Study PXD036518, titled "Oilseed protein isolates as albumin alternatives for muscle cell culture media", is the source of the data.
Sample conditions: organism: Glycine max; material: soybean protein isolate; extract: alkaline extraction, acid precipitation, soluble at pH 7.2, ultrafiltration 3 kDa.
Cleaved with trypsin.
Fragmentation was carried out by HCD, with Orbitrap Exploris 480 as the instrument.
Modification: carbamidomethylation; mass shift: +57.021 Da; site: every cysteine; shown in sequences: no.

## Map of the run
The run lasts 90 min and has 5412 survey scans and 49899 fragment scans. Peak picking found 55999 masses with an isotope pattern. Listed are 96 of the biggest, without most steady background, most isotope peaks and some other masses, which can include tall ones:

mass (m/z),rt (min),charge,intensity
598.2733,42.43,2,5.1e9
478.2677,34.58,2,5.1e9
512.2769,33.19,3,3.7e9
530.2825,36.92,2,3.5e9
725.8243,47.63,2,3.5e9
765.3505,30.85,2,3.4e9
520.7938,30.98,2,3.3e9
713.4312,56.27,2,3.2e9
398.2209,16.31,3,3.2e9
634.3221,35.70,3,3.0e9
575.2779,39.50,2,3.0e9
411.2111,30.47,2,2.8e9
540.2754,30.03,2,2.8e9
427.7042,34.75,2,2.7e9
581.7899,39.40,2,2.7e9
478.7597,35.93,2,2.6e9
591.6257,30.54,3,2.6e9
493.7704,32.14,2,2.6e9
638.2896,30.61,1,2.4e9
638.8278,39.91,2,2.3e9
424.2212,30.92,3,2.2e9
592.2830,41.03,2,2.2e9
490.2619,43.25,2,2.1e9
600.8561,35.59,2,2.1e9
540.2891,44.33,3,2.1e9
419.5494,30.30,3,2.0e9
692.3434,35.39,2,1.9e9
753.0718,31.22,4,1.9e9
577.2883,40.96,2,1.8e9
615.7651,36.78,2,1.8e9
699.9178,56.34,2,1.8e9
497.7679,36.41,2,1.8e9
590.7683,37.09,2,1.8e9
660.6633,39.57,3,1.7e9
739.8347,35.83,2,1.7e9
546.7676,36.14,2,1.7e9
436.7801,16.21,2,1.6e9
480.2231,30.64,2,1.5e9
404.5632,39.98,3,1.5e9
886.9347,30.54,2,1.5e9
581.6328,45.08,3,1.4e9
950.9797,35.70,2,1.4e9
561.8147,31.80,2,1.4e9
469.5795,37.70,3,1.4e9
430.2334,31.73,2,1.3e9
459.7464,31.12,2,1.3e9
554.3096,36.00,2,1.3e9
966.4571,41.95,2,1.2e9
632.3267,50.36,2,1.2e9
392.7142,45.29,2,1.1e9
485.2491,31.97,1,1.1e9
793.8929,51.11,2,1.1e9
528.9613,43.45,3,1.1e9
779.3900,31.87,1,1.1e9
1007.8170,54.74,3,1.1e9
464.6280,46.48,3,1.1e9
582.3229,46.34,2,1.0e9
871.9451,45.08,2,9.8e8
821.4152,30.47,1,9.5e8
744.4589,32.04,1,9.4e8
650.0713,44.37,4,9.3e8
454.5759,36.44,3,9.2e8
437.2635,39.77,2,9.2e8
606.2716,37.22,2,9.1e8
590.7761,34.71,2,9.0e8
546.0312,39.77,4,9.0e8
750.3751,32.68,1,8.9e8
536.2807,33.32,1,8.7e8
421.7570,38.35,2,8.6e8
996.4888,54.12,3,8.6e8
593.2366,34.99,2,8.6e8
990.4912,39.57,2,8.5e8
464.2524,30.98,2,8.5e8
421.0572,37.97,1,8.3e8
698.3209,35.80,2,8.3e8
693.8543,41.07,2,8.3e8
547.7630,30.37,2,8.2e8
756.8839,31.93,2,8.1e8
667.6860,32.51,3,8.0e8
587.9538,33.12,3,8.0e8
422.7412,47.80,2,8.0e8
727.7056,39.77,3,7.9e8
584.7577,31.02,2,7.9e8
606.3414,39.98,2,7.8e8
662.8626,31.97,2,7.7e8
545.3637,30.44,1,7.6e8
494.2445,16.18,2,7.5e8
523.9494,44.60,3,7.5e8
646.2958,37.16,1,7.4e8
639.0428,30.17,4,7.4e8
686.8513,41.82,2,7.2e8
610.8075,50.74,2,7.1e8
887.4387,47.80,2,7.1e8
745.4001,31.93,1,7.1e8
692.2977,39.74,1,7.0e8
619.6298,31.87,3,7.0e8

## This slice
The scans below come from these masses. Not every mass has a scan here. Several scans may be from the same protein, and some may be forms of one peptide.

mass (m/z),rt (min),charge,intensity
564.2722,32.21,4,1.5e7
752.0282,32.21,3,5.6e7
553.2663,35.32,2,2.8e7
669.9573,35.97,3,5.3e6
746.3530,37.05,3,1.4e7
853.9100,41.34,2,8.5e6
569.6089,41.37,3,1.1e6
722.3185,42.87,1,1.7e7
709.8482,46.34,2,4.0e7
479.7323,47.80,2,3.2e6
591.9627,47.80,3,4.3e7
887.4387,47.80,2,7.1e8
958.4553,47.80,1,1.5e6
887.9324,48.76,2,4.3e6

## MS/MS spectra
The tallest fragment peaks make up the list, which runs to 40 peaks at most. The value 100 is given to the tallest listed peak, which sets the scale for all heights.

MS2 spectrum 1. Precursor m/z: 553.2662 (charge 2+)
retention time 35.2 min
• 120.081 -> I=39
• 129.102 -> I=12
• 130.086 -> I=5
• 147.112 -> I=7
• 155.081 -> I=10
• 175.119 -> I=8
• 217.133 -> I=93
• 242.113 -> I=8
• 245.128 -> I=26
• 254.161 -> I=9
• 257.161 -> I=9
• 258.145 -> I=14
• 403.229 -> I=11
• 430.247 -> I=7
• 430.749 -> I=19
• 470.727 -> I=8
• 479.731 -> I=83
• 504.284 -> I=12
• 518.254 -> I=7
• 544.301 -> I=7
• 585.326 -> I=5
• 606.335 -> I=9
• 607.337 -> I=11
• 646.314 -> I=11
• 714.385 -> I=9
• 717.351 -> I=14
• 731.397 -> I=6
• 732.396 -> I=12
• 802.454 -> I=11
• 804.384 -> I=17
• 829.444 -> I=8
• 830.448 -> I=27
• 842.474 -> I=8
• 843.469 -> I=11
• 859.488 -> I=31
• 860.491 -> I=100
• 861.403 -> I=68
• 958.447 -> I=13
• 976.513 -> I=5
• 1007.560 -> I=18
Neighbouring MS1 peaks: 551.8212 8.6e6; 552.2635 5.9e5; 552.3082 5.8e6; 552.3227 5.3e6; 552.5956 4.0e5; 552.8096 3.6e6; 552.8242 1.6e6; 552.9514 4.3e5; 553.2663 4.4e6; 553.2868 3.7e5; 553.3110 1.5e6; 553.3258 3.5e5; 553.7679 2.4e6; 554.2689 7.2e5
Ion assignments: 175.12 y1, 403.23 y3, 518.25 y4, 646.31 y5, 717.35 y6, 804.38 y7, 861.40 y8, 479.73 y9(2+), 245.13 b2, 470.73 y9-H2O(2+), 217.13 a2, 155.08 int(PG), 242.11 int(PGS), 120.08 immonium F
ID: FPGSAQDVER - 99%
Protein: Beta-conglycinin beta subunit 2 (CG-4, F7J077)

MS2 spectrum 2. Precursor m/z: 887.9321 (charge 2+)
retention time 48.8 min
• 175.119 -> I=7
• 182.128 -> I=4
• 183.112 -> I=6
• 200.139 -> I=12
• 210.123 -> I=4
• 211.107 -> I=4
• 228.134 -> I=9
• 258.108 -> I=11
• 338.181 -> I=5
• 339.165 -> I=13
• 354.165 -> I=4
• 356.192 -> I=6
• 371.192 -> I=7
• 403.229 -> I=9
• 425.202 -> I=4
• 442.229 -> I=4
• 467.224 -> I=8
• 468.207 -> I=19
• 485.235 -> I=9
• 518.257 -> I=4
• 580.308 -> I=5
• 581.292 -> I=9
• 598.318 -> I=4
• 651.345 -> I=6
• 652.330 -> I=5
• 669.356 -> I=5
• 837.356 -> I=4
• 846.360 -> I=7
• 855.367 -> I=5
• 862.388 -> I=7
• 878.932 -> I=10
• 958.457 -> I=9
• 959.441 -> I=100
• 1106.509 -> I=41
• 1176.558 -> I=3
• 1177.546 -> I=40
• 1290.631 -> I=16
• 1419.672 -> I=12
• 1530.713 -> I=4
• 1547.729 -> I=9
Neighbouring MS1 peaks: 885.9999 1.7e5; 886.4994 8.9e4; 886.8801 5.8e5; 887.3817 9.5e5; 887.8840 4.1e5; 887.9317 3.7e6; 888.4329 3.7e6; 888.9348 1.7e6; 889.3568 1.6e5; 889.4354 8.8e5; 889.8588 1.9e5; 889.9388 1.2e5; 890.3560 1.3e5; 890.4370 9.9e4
Against scan 1, this peptide measures about 669.33 Da heavier. Shared peaks include scan 1's y1, y3 and y4.
Ion assignments: 175.12 y1, 403.23 y3, 518.26 y4, 862.39 y8, 959.44 y9, 1106.51 y10, 1177.55 y11, 1290.63 y12, 1419.67 y13, 1547.73 y14, 228.13 b2, 356.19 b3, 485.24 b4, 598.32 b5, 669.36 b6, 1530.71 y14-NH3, 210.12 b2-H2O, 211.11 b2-NH3, 338.18 b3-H2O, 339.17 b3-NH3, 467.22 b4-H2O, 468.21 b4-NH3, 580.31 b5-H2O, 581.29 b5-NH3, 651.35 b6-H2O, 652.33 b6-NH3, 200.14 a2, 878.93 p-H2O(2+), 258.11 int(QE), 371.19 int(QEL), 442.23 int(QELA)
ID: QVQELAFPGSAQ(+0.98)DVER - 95%
Protein: Beta-conglycinin beta subunit 2 (CG-4, F7J077)

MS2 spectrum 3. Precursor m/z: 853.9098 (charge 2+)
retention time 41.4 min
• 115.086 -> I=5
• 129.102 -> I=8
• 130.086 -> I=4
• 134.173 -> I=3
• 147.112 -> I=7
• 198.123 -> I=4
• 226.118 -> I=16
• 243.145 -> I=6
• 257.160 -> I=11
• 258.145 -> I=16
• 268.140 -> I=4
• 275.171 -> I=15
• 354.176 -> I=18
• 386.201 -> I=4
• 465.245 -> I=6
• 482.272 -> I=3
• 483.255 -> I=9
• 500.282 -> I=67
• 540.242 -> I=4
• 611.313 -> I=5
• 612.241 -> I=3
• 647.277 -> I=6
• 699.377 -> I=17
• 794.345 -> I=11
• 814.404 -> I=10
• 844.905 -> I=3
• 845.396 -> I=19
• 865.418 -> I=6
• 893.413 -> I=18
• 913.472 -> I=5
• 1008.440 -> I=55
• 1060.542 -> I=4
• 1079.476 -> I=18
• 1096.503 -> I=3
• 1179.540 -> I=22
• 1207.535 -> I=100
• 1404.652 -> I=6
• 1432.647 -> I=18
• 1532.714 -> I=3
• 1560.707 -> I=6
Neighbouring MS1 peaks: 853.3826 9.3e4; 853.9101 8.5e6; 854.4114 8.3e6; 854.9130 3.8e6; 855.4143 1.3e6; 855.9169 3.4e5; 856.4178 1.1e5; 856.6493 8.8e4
Ion assignments: 147.11 y1, 275.17 y2, 500.28 y4, 699.38 y6, 814.40 y7, 913.47 y8, 1060.54 y9, 268.14 b2, 647.28 b5, 794.35 b6, 893.41 b7, 1008.44 b8, 1079.48 b9, 540.24 b9(2+), 1207.54 b10, 1432.65 b12, 1560.71 b13, 129.10 y1-H2O, 130.09 y1-NH3, 257.16 y2-H2O, 258.15 y2-NH3, 386.20 y3-NH3, 482.27 y4-H2O, 483.26 y4-NH3, 611.31 y5-NH3, 865.42 a7, 1179.54 a10, 1404.65 a12, 1532.71 a13, 844.91 p-H2O(2+), 845.40 p-NH3(2+), 198.12 int(QP-CO), 226.12 int(QP), 354.18 int(QPQ)
ID: (-17.03)-QRESYFVDAQPQQK - 99%
Protein: Beta-conglycinin beta subunit 2 (CG-4, F7J077)

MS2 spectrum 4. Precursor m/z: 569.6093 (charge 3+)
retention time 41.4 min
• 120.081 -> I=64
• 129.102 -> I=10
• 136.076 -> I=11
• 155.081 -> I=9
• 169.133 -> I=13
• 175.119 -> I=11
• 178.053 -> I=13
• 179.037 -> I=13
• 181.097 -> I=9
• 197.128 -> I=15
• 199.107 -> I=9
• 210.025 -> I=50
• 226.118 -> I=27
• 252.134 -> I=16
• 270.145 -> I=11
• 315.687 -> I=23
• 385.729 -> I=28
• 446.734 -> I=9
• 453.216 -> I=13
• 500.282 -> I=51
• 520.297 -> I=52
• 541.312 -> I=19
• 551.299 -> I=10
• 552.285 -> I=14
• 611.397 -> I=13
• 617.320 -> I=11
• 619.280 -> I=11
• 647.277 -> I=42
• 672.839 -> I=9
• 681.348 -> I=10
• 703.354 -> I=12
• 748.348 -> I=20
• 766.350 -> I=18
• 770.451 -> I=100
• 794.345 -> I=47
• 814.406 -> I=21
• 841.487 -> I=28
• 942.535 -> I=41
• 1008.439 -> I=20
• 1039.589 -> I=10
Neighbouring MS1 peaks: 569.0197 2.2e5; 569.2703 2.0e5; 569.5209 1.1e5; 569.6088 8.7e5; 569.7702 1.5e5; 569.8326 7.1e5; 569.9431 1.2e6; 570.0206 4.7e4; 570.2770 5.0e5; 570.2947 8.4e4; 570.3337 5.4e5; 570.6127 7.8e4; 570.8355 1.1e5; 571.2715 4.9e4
Same neutral mass as scan 3, at another charge and at about the same time. The peaks in common include that scan's b5, b6, b8, y4 and y7.
Ion assignments: 500.28 y4, 814.41 y7, 647.28 b5, 794.35 b6, 1008.44 b8, 129.10 y1-H2O, 619.28 a5, 766.35 a6, 120.08 immonium F, 136.08 immonium Y
ID: (-17.03)-QRESYFVDAQPQQK - 90%
Protein: Beta-conglycinin beta subunit 2 (CG-4, F7J077)

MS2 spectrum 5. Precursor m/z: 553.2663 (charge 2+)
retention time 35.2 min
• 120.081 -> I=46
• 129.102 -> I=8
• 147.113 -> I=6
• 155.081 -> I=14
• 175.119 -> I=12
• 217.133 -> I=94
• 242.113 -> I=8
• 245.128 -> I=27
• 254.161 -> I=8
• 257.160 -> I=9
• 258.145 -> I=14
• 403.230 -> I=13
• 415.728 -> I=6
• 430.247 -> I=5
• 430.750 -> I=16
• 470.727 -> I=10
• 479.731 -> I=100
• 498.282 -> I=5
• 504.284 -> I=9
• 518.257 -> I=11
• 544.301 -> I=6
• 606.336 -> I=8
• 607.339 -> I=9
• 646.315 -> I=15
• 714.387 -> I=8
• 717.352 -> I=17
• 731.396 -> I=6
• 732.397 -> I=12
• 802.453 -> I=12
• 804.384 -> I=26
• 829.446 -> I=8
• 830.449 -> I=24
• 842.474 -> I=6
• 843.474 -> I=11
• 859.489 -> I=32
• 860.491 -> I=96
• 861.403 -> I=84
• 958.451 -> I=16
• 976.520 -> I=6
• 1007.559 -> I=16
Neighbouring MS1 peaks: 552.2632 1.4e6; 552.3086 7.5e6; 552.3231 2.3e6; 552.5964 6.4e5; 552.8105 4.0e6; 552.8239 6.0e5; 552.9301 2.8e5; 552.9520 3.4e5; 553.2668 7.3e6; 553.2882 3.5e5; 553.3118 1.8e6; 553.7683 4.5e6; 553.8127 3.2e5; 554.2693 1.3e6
Same precursor as scan 1 and at about the same time. Recurring here: scan 1's y1, y3, y4, y5, y6, y7, y8 and y9(2+).
Ion assignments: 175.12 y1, 403.23 y3, 518.26 y4, 646.32 y5, 717.35 y6, 804.38 y7, 861.40 y8, 958.45 y9, 479.73 y9(2+), 245.13 b2, 470.73 y9-H2O(2+), 217.13 a2, 155.08 int(PG), 242.11 int(PGS), 120.08 immonium F
ID: FPGSAQDVER - 99%
Protein: Beta-conglycinin beta subunit 2 (CG-4, F7J077)

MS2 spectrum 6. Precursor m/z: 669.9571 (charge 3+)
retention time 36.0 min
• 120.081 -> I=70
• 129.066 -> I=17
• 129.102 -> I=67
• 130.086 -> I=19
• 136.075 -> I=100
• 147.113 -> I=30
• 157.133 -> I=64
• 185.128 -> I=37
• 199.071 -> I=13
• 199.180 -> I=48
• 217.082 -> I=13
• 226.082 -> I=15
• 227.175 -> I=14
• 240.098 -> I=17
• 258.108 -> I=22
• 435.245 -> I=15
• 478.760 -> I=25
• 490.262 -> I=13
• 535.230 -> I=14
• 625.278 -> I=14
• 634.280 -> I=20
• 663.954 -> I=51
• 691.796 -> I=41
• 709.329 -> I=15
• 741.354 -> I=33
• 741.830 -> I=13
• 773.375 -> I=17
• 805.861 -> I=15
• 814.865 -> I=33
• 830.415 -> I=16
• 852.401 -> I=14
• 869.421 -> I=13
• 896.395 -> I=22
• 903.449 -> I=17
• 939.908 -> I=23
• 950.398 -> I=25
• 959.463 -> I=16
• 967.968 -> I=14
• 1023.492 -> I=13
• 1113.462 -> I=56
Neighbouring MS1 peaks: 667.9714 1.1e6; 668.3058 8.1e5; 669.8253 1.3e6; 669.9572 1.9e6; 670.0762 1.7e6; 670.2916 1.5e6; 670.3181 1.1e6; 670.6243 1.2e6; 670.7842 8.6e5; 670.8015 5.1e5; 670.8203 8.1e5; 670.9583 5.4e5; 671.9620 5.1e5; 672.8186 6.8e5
Ion assignments: 147.11 y1, 691.80 y12(2+), 814.87 y14(2+), 896.40 y15(2+), 939.91 y16(2+), 217.08 b2, 129.10 y1-H2O, 130.09 y1-NH3, 805.86 y14-H2O(2+), 199.07 b2-H2O, 663.95 p-H2O(3+), 120.08 immonium F, 136.08 immonium Y
ID: ESYFVDAQPQQKEEGSK with a calcium ion in place of two protons (+37.947 Da); the site is not settled - 40%; alternatively none of these - 60%
Protein: Beta-conglycinin beta subunit 2 (CG-4, F7J077), if the peptide is right

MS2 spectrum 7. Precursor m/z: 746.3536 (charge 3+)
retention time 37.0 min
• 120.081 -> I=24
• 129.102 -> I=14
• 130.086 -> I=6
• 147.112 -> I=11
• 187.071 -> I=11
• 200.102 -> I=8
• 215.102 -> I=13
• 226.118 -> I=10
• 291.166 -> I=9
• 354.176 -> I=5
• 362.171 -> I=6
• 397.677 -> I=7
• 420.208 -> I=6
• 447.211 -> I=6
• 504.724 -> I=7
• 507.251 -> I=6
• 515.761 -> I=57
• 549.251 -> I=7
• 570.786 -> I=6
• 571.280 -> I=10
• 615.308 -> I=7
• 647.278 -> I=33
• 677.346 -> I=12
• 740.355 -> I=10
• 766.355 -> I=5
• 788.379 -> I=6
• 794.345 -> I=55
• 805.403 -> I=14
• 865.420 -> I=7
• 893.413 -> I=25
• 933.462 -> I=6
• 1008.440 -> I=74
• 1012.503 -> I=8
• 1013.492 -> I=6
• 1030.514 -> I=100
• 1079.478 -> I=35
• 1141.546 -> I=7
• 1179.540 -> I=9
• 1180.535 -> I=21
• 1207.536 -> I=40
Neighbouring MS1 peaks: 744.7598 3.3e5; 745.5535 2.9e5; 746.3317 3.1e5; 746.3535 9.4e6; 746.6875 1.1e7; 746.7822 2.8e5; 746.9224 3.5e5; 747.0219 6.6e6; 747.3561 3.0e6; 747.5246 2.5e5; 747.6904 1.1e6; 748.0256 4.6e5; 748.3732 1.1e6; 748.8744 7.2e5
Relative to scan 4, this peptide measures about 530.23 Da heavier. Recurring here: that scan's b5, b6 and b8. Moved by the same mass: scan 4's y4 to 1030.51 (y9 here).
Ion assignments: 147.11 y1, 291.17 y3, 420.21 y4, 549.25 y5, 677.35 y6, 805.40 y7, 933.46 y8, 1030.51 y9, 515.76 y9(2+), 615.31 y11(2+), 647.28 b5, 794.35 b6, 397.68 b6(2+), 893.41 b7, 447.21 b7(2+), 1008.44 b8, 504.72 b8(2+), 1079.48 b9, 1207.54 b10, 129.10 y1-H2O, 130.09 y1-NH3, 788.38 y7-NH3, 1012.50 y9-H2O, 1013.49 y9-NH3, 507.25 y9-NH3(2+), 1141.55 y10-NH3, 570.79 y10-H2O(2+), 571.28 y10-NH3(2+), 766.36 a6, 865.42 a7, 1179.54 a10, 740.36 p-H2O(3+), 187.07 int(DA), 200.10 int(AQ), 215.10 int(VD), 226.12 int(QP), 354.18 int(QPQ), 362.17 int(FVD), 120.08 immonium F
ID: (-17.03)-QRESYFVDAQPQQKEEGSK - 99%
Protein: Beta-conglycinin beta subunit 2 (CG-4, F7J077)

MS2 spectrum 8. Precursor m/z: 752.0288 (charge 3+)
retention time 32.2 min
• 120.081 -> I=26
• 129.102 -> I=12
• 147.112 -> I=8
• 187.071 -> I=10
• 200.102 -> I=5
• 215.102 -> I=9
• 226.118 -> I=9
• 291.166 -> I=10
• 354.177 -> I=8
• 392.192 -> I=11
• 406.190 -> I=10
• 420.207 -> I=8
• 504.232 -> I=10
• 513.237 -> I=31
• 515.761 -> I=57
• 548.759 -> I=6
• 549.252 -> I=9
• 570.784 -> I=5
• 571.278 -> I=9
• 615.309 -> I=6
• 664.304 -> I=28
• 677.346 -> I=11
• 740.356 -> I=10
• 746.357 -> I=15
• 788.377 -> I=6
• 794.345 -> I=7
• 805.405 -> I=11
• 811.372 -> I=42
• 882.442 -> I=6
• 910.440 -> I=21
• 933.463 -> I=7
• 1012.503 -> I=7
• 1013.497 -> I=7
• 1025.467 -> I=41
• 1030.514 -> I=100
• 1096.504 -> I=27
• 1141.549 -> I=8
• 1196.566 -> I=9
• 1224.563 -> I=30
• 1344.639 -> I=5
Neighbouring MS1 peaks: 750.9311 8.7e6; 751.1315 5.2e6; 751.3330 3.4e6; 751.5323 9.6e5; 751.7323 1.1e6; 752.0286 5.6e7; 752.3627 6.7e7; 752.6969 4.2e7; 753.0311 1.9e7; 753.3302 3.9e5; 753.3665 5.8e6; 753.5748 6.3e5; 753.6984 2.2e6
Compared with scan 7, this peptide measures about 17.03 Da heavier. Shared peaks include that scan's y4, y5, y6, y7, y8, y9, y9(2+) and y11(2+). Moved by the same mass, divided by the ion's charge: scan 7's b5 to 664.30, b6 to 811.37, b6(2+) to 406.19, b7 to 910.44, b8 to 1025.47.
Ion assignments: 147.11 y1, 291.17 y3, 420.21 y4, 549.25 y5, 677.35 y6, 805.41 y7, 933.46 y8, 1030.51 y9, 515.76 y9(2+), 615.31 y11(2+), 1344.64 y12, 664.30 b5, 811.37 b6, 406.19 b6(2+), 910.44 b7, 1025.47 b8, 513.24 b8(2+), 1096.50 b9, 548.76 b9(2+), 1224.56 b10, 129.10 y1-H2O, 788.38 y7-NH3, 1012.50 y9-H2O, 1013.50 y9-NH3, 1141.55 y10-NH3, 570.78 y10-H2O(2+), 571.28 y10-NH3(2+), 794.35 b6-NH3, 504.23 b8-H2O(2+), 882.44 a7, 1196.57 a10, 746.36 p-NH3(3+), 187.07 int(DA), 200.10 int(AQ), 215.10 int(VD), 226.12 int(QP), 354.18 int(QPQ), 740.36 int(PQQKEE), 120.08 immonium F
ID: QRESYFVDAQPQQKEEGSK - 99%
Protein: Beta-conglycinin beta subunit 2 (CG-4, F7J077)

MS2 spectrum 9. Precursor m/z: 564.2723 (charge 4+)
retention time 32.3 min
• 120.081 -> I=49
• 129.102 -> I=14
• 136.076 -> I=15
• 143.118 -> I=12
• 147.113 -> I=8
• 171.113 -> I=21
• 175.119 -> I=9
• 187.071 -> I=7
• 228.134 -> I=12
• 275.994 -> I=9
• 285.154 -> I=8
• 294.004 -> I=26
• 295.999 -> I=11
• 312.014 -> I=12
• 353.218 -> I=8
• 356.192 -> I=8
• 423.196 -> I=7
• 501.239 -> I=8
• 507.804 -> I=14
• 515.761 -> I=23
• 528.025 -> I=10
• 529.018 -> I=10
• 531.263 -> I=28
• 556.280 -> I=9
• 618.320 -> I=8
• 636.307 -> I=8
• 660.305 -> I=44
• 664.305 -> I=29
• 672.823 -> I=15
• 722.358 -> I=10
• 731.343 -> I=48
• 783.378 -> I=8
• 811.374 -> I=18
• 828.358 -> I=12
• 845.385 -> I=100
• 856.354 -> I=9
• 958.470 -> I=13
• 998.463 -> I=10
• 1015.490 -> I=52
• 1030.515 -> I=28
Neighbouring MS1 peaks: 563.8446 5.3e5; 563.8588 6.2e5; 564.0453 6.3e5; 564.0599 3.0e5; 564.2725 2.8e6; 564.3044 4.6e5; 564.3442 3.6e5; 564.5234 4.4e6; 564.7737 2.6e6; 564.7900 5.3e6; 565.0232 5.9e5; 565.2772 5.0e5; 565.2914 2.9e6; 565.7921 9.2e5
Same neutral mass as scan 8, in a different charge state and at about the same time. Shared peaks include that scan's b5, b6, y1, y9 and y9(2+).
Ion assignments: 147.11 y1, 1030.52 y9, 515.76 y9(2+), 672.82 y12(2+), 722.36 y13(2+), 501.24 b4, 664.31 b5, 811.37 b6, 129.10 y1-H2O, 636.31 a5, 783.38 a6, 120.08 immonium F, 136.08 immonium Y
ID: QRESYFVDAQPQQKEEGSK - 90%
Protein: Beta-conglycinin beta subunit 2 (CG-4, F7J077)

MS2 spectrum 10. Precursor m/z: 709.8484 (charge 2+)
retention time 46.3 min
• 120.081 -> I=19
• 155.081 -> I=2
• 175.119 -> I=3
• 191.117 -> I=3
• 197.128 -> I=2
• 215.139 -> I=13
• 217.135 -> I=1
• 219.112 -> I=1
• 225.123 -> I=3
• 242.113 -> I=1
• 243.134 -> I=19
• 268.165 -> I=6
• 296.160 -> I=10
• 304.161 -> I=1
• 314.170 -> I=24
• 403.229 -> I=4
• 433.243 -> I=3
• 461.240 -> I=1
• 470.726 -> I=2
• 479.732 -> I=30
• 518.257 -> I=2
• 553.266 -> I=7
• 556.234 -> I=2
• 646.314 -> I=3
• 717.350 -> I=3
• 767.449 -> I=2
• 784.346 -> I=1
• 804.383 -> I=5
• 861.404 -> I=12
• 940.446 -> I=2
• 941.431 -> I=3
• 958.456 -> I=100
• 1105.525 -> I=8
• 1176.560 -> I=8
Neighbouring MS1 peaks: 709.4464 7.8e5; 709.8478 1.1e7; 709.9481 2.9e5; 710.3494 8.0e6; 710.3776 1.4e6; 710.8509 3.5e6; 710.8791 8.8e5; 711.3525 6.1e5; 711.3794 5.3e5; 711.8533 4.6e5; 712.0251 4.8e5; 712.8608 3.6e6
Relative to scan 5, the neutral mass is about 313.16 Da heavier. Shared peaks include scan 5's y3, y4, y5, y6, y7, y8, y9 and y9(2+).
Ion assignments: 175.12 y1, 304.16 y2, 403.23 y3, 518.26 y4, 646.31 y5, 717.35 y6, 804.38 y7, 861.40 y8, 958.46 y9, 479.73 y9(2+), 1105.53 y10, 553.27 y10(2+), 1176.56 y11, 243.13 b2, 314.17 b3, 461.24 b4, 940.45 y9-H2O, 941.43 y9-NH3, 470.73 y9-H2O(2+), 225.12 b2-H2O, 296.16 b3-H2O, 215.14 a2, 433.24 a4, 155.08 int(PG), 191.12 int(AF-CO), 219.11 int(AF), 242.11 int(PGS), 556.23 int(PGSAQD), 120.08 immonium F
ID: ELAFPGSAQDVER - 99%
Protein: Beta-conglycinin beta subunit 2 (CG-4, F7J077)

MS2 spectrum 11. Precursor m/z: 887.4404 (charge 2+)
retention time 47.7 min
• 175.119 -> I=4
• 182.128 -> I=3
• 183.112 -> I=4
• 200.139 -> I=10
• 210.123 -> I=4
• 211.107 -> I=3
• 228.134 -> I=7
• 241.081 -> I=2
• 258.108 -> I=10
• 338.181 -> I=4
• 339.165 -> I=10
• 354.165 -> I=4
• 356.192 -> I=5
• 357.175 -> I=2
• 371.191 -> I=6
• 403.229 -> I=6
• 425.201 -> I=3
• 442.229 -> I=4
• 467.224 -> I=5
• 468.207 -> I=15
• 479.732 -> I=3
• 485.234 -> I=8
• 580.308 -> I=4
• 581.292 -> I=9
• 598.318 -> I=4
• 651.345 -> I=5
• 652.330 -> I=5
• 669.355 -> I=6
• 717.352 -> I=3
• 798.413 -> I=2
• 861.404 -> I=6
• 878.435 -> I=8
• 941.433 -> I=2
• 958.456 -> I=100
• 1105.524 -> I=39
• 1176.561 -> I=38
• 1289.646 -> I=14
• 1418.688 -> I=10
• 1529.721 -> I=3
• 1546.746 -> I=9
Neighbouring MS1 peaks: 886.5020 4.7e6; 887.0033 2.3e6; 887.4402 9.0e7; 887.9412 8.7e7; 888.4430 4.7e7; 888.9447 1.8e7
Relative to scan 2, this peptide measures about 0.98 Da lighter. Recurring here: scan 2's b2, b3, b4, b5, b6, y1 and y3. Shifted by that mass: that scan's y8 to 861.40, y9 to 958.46, y10 to 1105.52, y11 to 1176.56, y12 to 1289.65.
Ion assignments: 175.12 y1, 403.23 y3, 717.35 y6, 861.40 y8, 958.46 y9, 479.73 y9(2+), 1105.52 y10, 1176.56 y11, 1289.65 y12, 1418.69 y13, 1546.75 y14, 228.13 b2, 356.19 b3, 485.23 b4, 598.32 b5, 669.36 b6, 941.43 y9-NH3, 1529.72 y14-NH3, 210.12 b2-H2O, 211.11 b2-NH3, 338.18 b3-H2O, 339.17 b3-NH3, 467.22 b4-H2O, 468.21 b4-NH3, 580.31 b5-H2O, 581.29 b5-NH3, 651.35 b6-H2O, 652.33 b6-NH3, 798.41 b7-H2O, 200.14 a2, 878.44 p-H2O(2+), 258.11 int(QE), 357.18 int(VQE), 371.19 int(QEL), 442.23 int(QELA)
ID: QVQELAFPGSAQDVER - 99%
Protein: Beta-conglycinin beta subunit 2 (CG-4, F7J077)

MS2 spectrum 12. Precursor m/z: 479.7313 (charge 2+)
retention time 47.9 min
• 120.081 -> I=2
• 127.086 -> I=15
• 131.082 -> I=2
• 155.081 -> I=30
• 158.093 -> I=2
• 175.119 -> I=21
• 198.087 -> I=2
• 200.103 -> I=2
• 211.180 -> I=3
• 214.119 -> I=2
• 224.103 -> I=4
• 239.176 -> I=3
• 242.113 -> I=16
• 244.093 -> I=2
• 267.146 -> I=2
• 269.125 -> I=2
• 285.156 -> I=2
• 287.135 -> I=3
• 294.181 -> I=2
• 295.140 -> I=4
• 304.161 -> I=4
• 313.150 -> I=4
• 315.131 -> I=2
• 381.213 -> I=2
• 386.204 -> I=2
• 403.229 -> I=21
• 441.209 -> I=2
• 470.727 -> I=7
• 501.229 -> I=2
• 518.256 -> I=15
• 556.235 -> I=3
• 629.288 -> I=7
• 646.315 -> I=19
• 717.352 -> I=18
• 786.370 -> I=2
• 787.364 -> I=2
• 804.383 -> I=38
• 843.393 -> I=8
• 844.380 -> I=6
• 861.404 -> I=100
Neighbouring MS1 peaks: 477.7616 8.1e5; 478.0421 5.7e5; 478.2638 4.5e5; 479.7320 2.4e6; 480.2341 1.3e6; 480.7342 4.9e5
Against scan 1, this peptide measures about 147.07 Da lighter. Shared peaks include that scan's y1, y3, y4, y5, y6, y7 and y8.
Ion assignments: 175.12 y1, 304.16 y2, 403.23 y3, 518.26 y4, 646.32 y5, 717.35 y6, 804.38 y7, 861.40 y8, 155.08 b2, 242.11 b3, 313.15 b4, 441.21 b5, 556.24 b6, 158.09 y1-NH3, 287.14 y2-NH3, 386.20 y3-NH3, 501.23 y4-NH3, 629.29 y5-NH3, 786.37 y7-H2O, 787.36 y7-NH3, 843.39 y8-H2O, 844.38 y8-NH3, 224.10 b3-H2O, 295.14 b4-H2O, 127.09 a2, 214.12 a3, 285.16 a4, 470.73 p-H2O(2+), 200.10 int(AQ), 244.09 int(QD), 315.13 int(AQD)
ID: PGSAQDVER - 99%
Protein: Beta-conglycinin beta subunit 2 (CG-4, F7J077)

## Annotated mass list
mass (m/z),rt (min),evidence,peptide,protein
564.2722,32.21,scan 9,QRESYFVDAQPQQKEEGSK,CG-4
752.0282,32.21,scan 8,QRESYFVDAQPQQKEEGSK,CG-4
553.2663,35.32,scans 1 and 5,FPGSAQDVER,CG-4
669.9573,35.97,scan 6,ESYFVDAQPQQKEEGSK with a calcium ion in place of two protons (+37.947 Da) (unlocalised) (only a guess),"CG-4, if the peptide is right"
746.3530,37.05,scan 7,(-17.03)-QRESYFVDAQPQQKEEGSK,CG-4
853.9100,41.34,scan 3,(-17.03)-QRESYFVDAQPQQK,CG-4
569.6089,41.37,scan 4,(-17.03)-QRESYFVDAQPQQK,CG-4
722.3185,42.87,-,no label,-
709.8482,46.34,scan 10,ELAFPGSAQDVER,CG-4
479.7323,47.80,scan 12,PGSAQDVER,CG-4
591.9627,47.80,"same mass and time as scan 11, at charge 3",QVQELAFPGSAQDVER,CG-4
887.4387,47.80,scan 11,QVQELAFPGSAQDVER,CG-4
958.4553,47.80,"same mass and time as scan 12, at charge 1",PGSAQDVER,CG-4
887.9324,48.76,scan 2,QVQELAFPGSAQ(+0.98)DVER,CG-4

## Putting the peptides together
- Scans 1, 2, 3, 4, 5, 7, 8, 9, 10, 11 and 12: 6 peptides of Beta-conglycinin beta subunit 2 (CG-4, F7J077). These scans cover residues 387-402 and 407-425 of its 439 residues. Scan 6 may belong here too.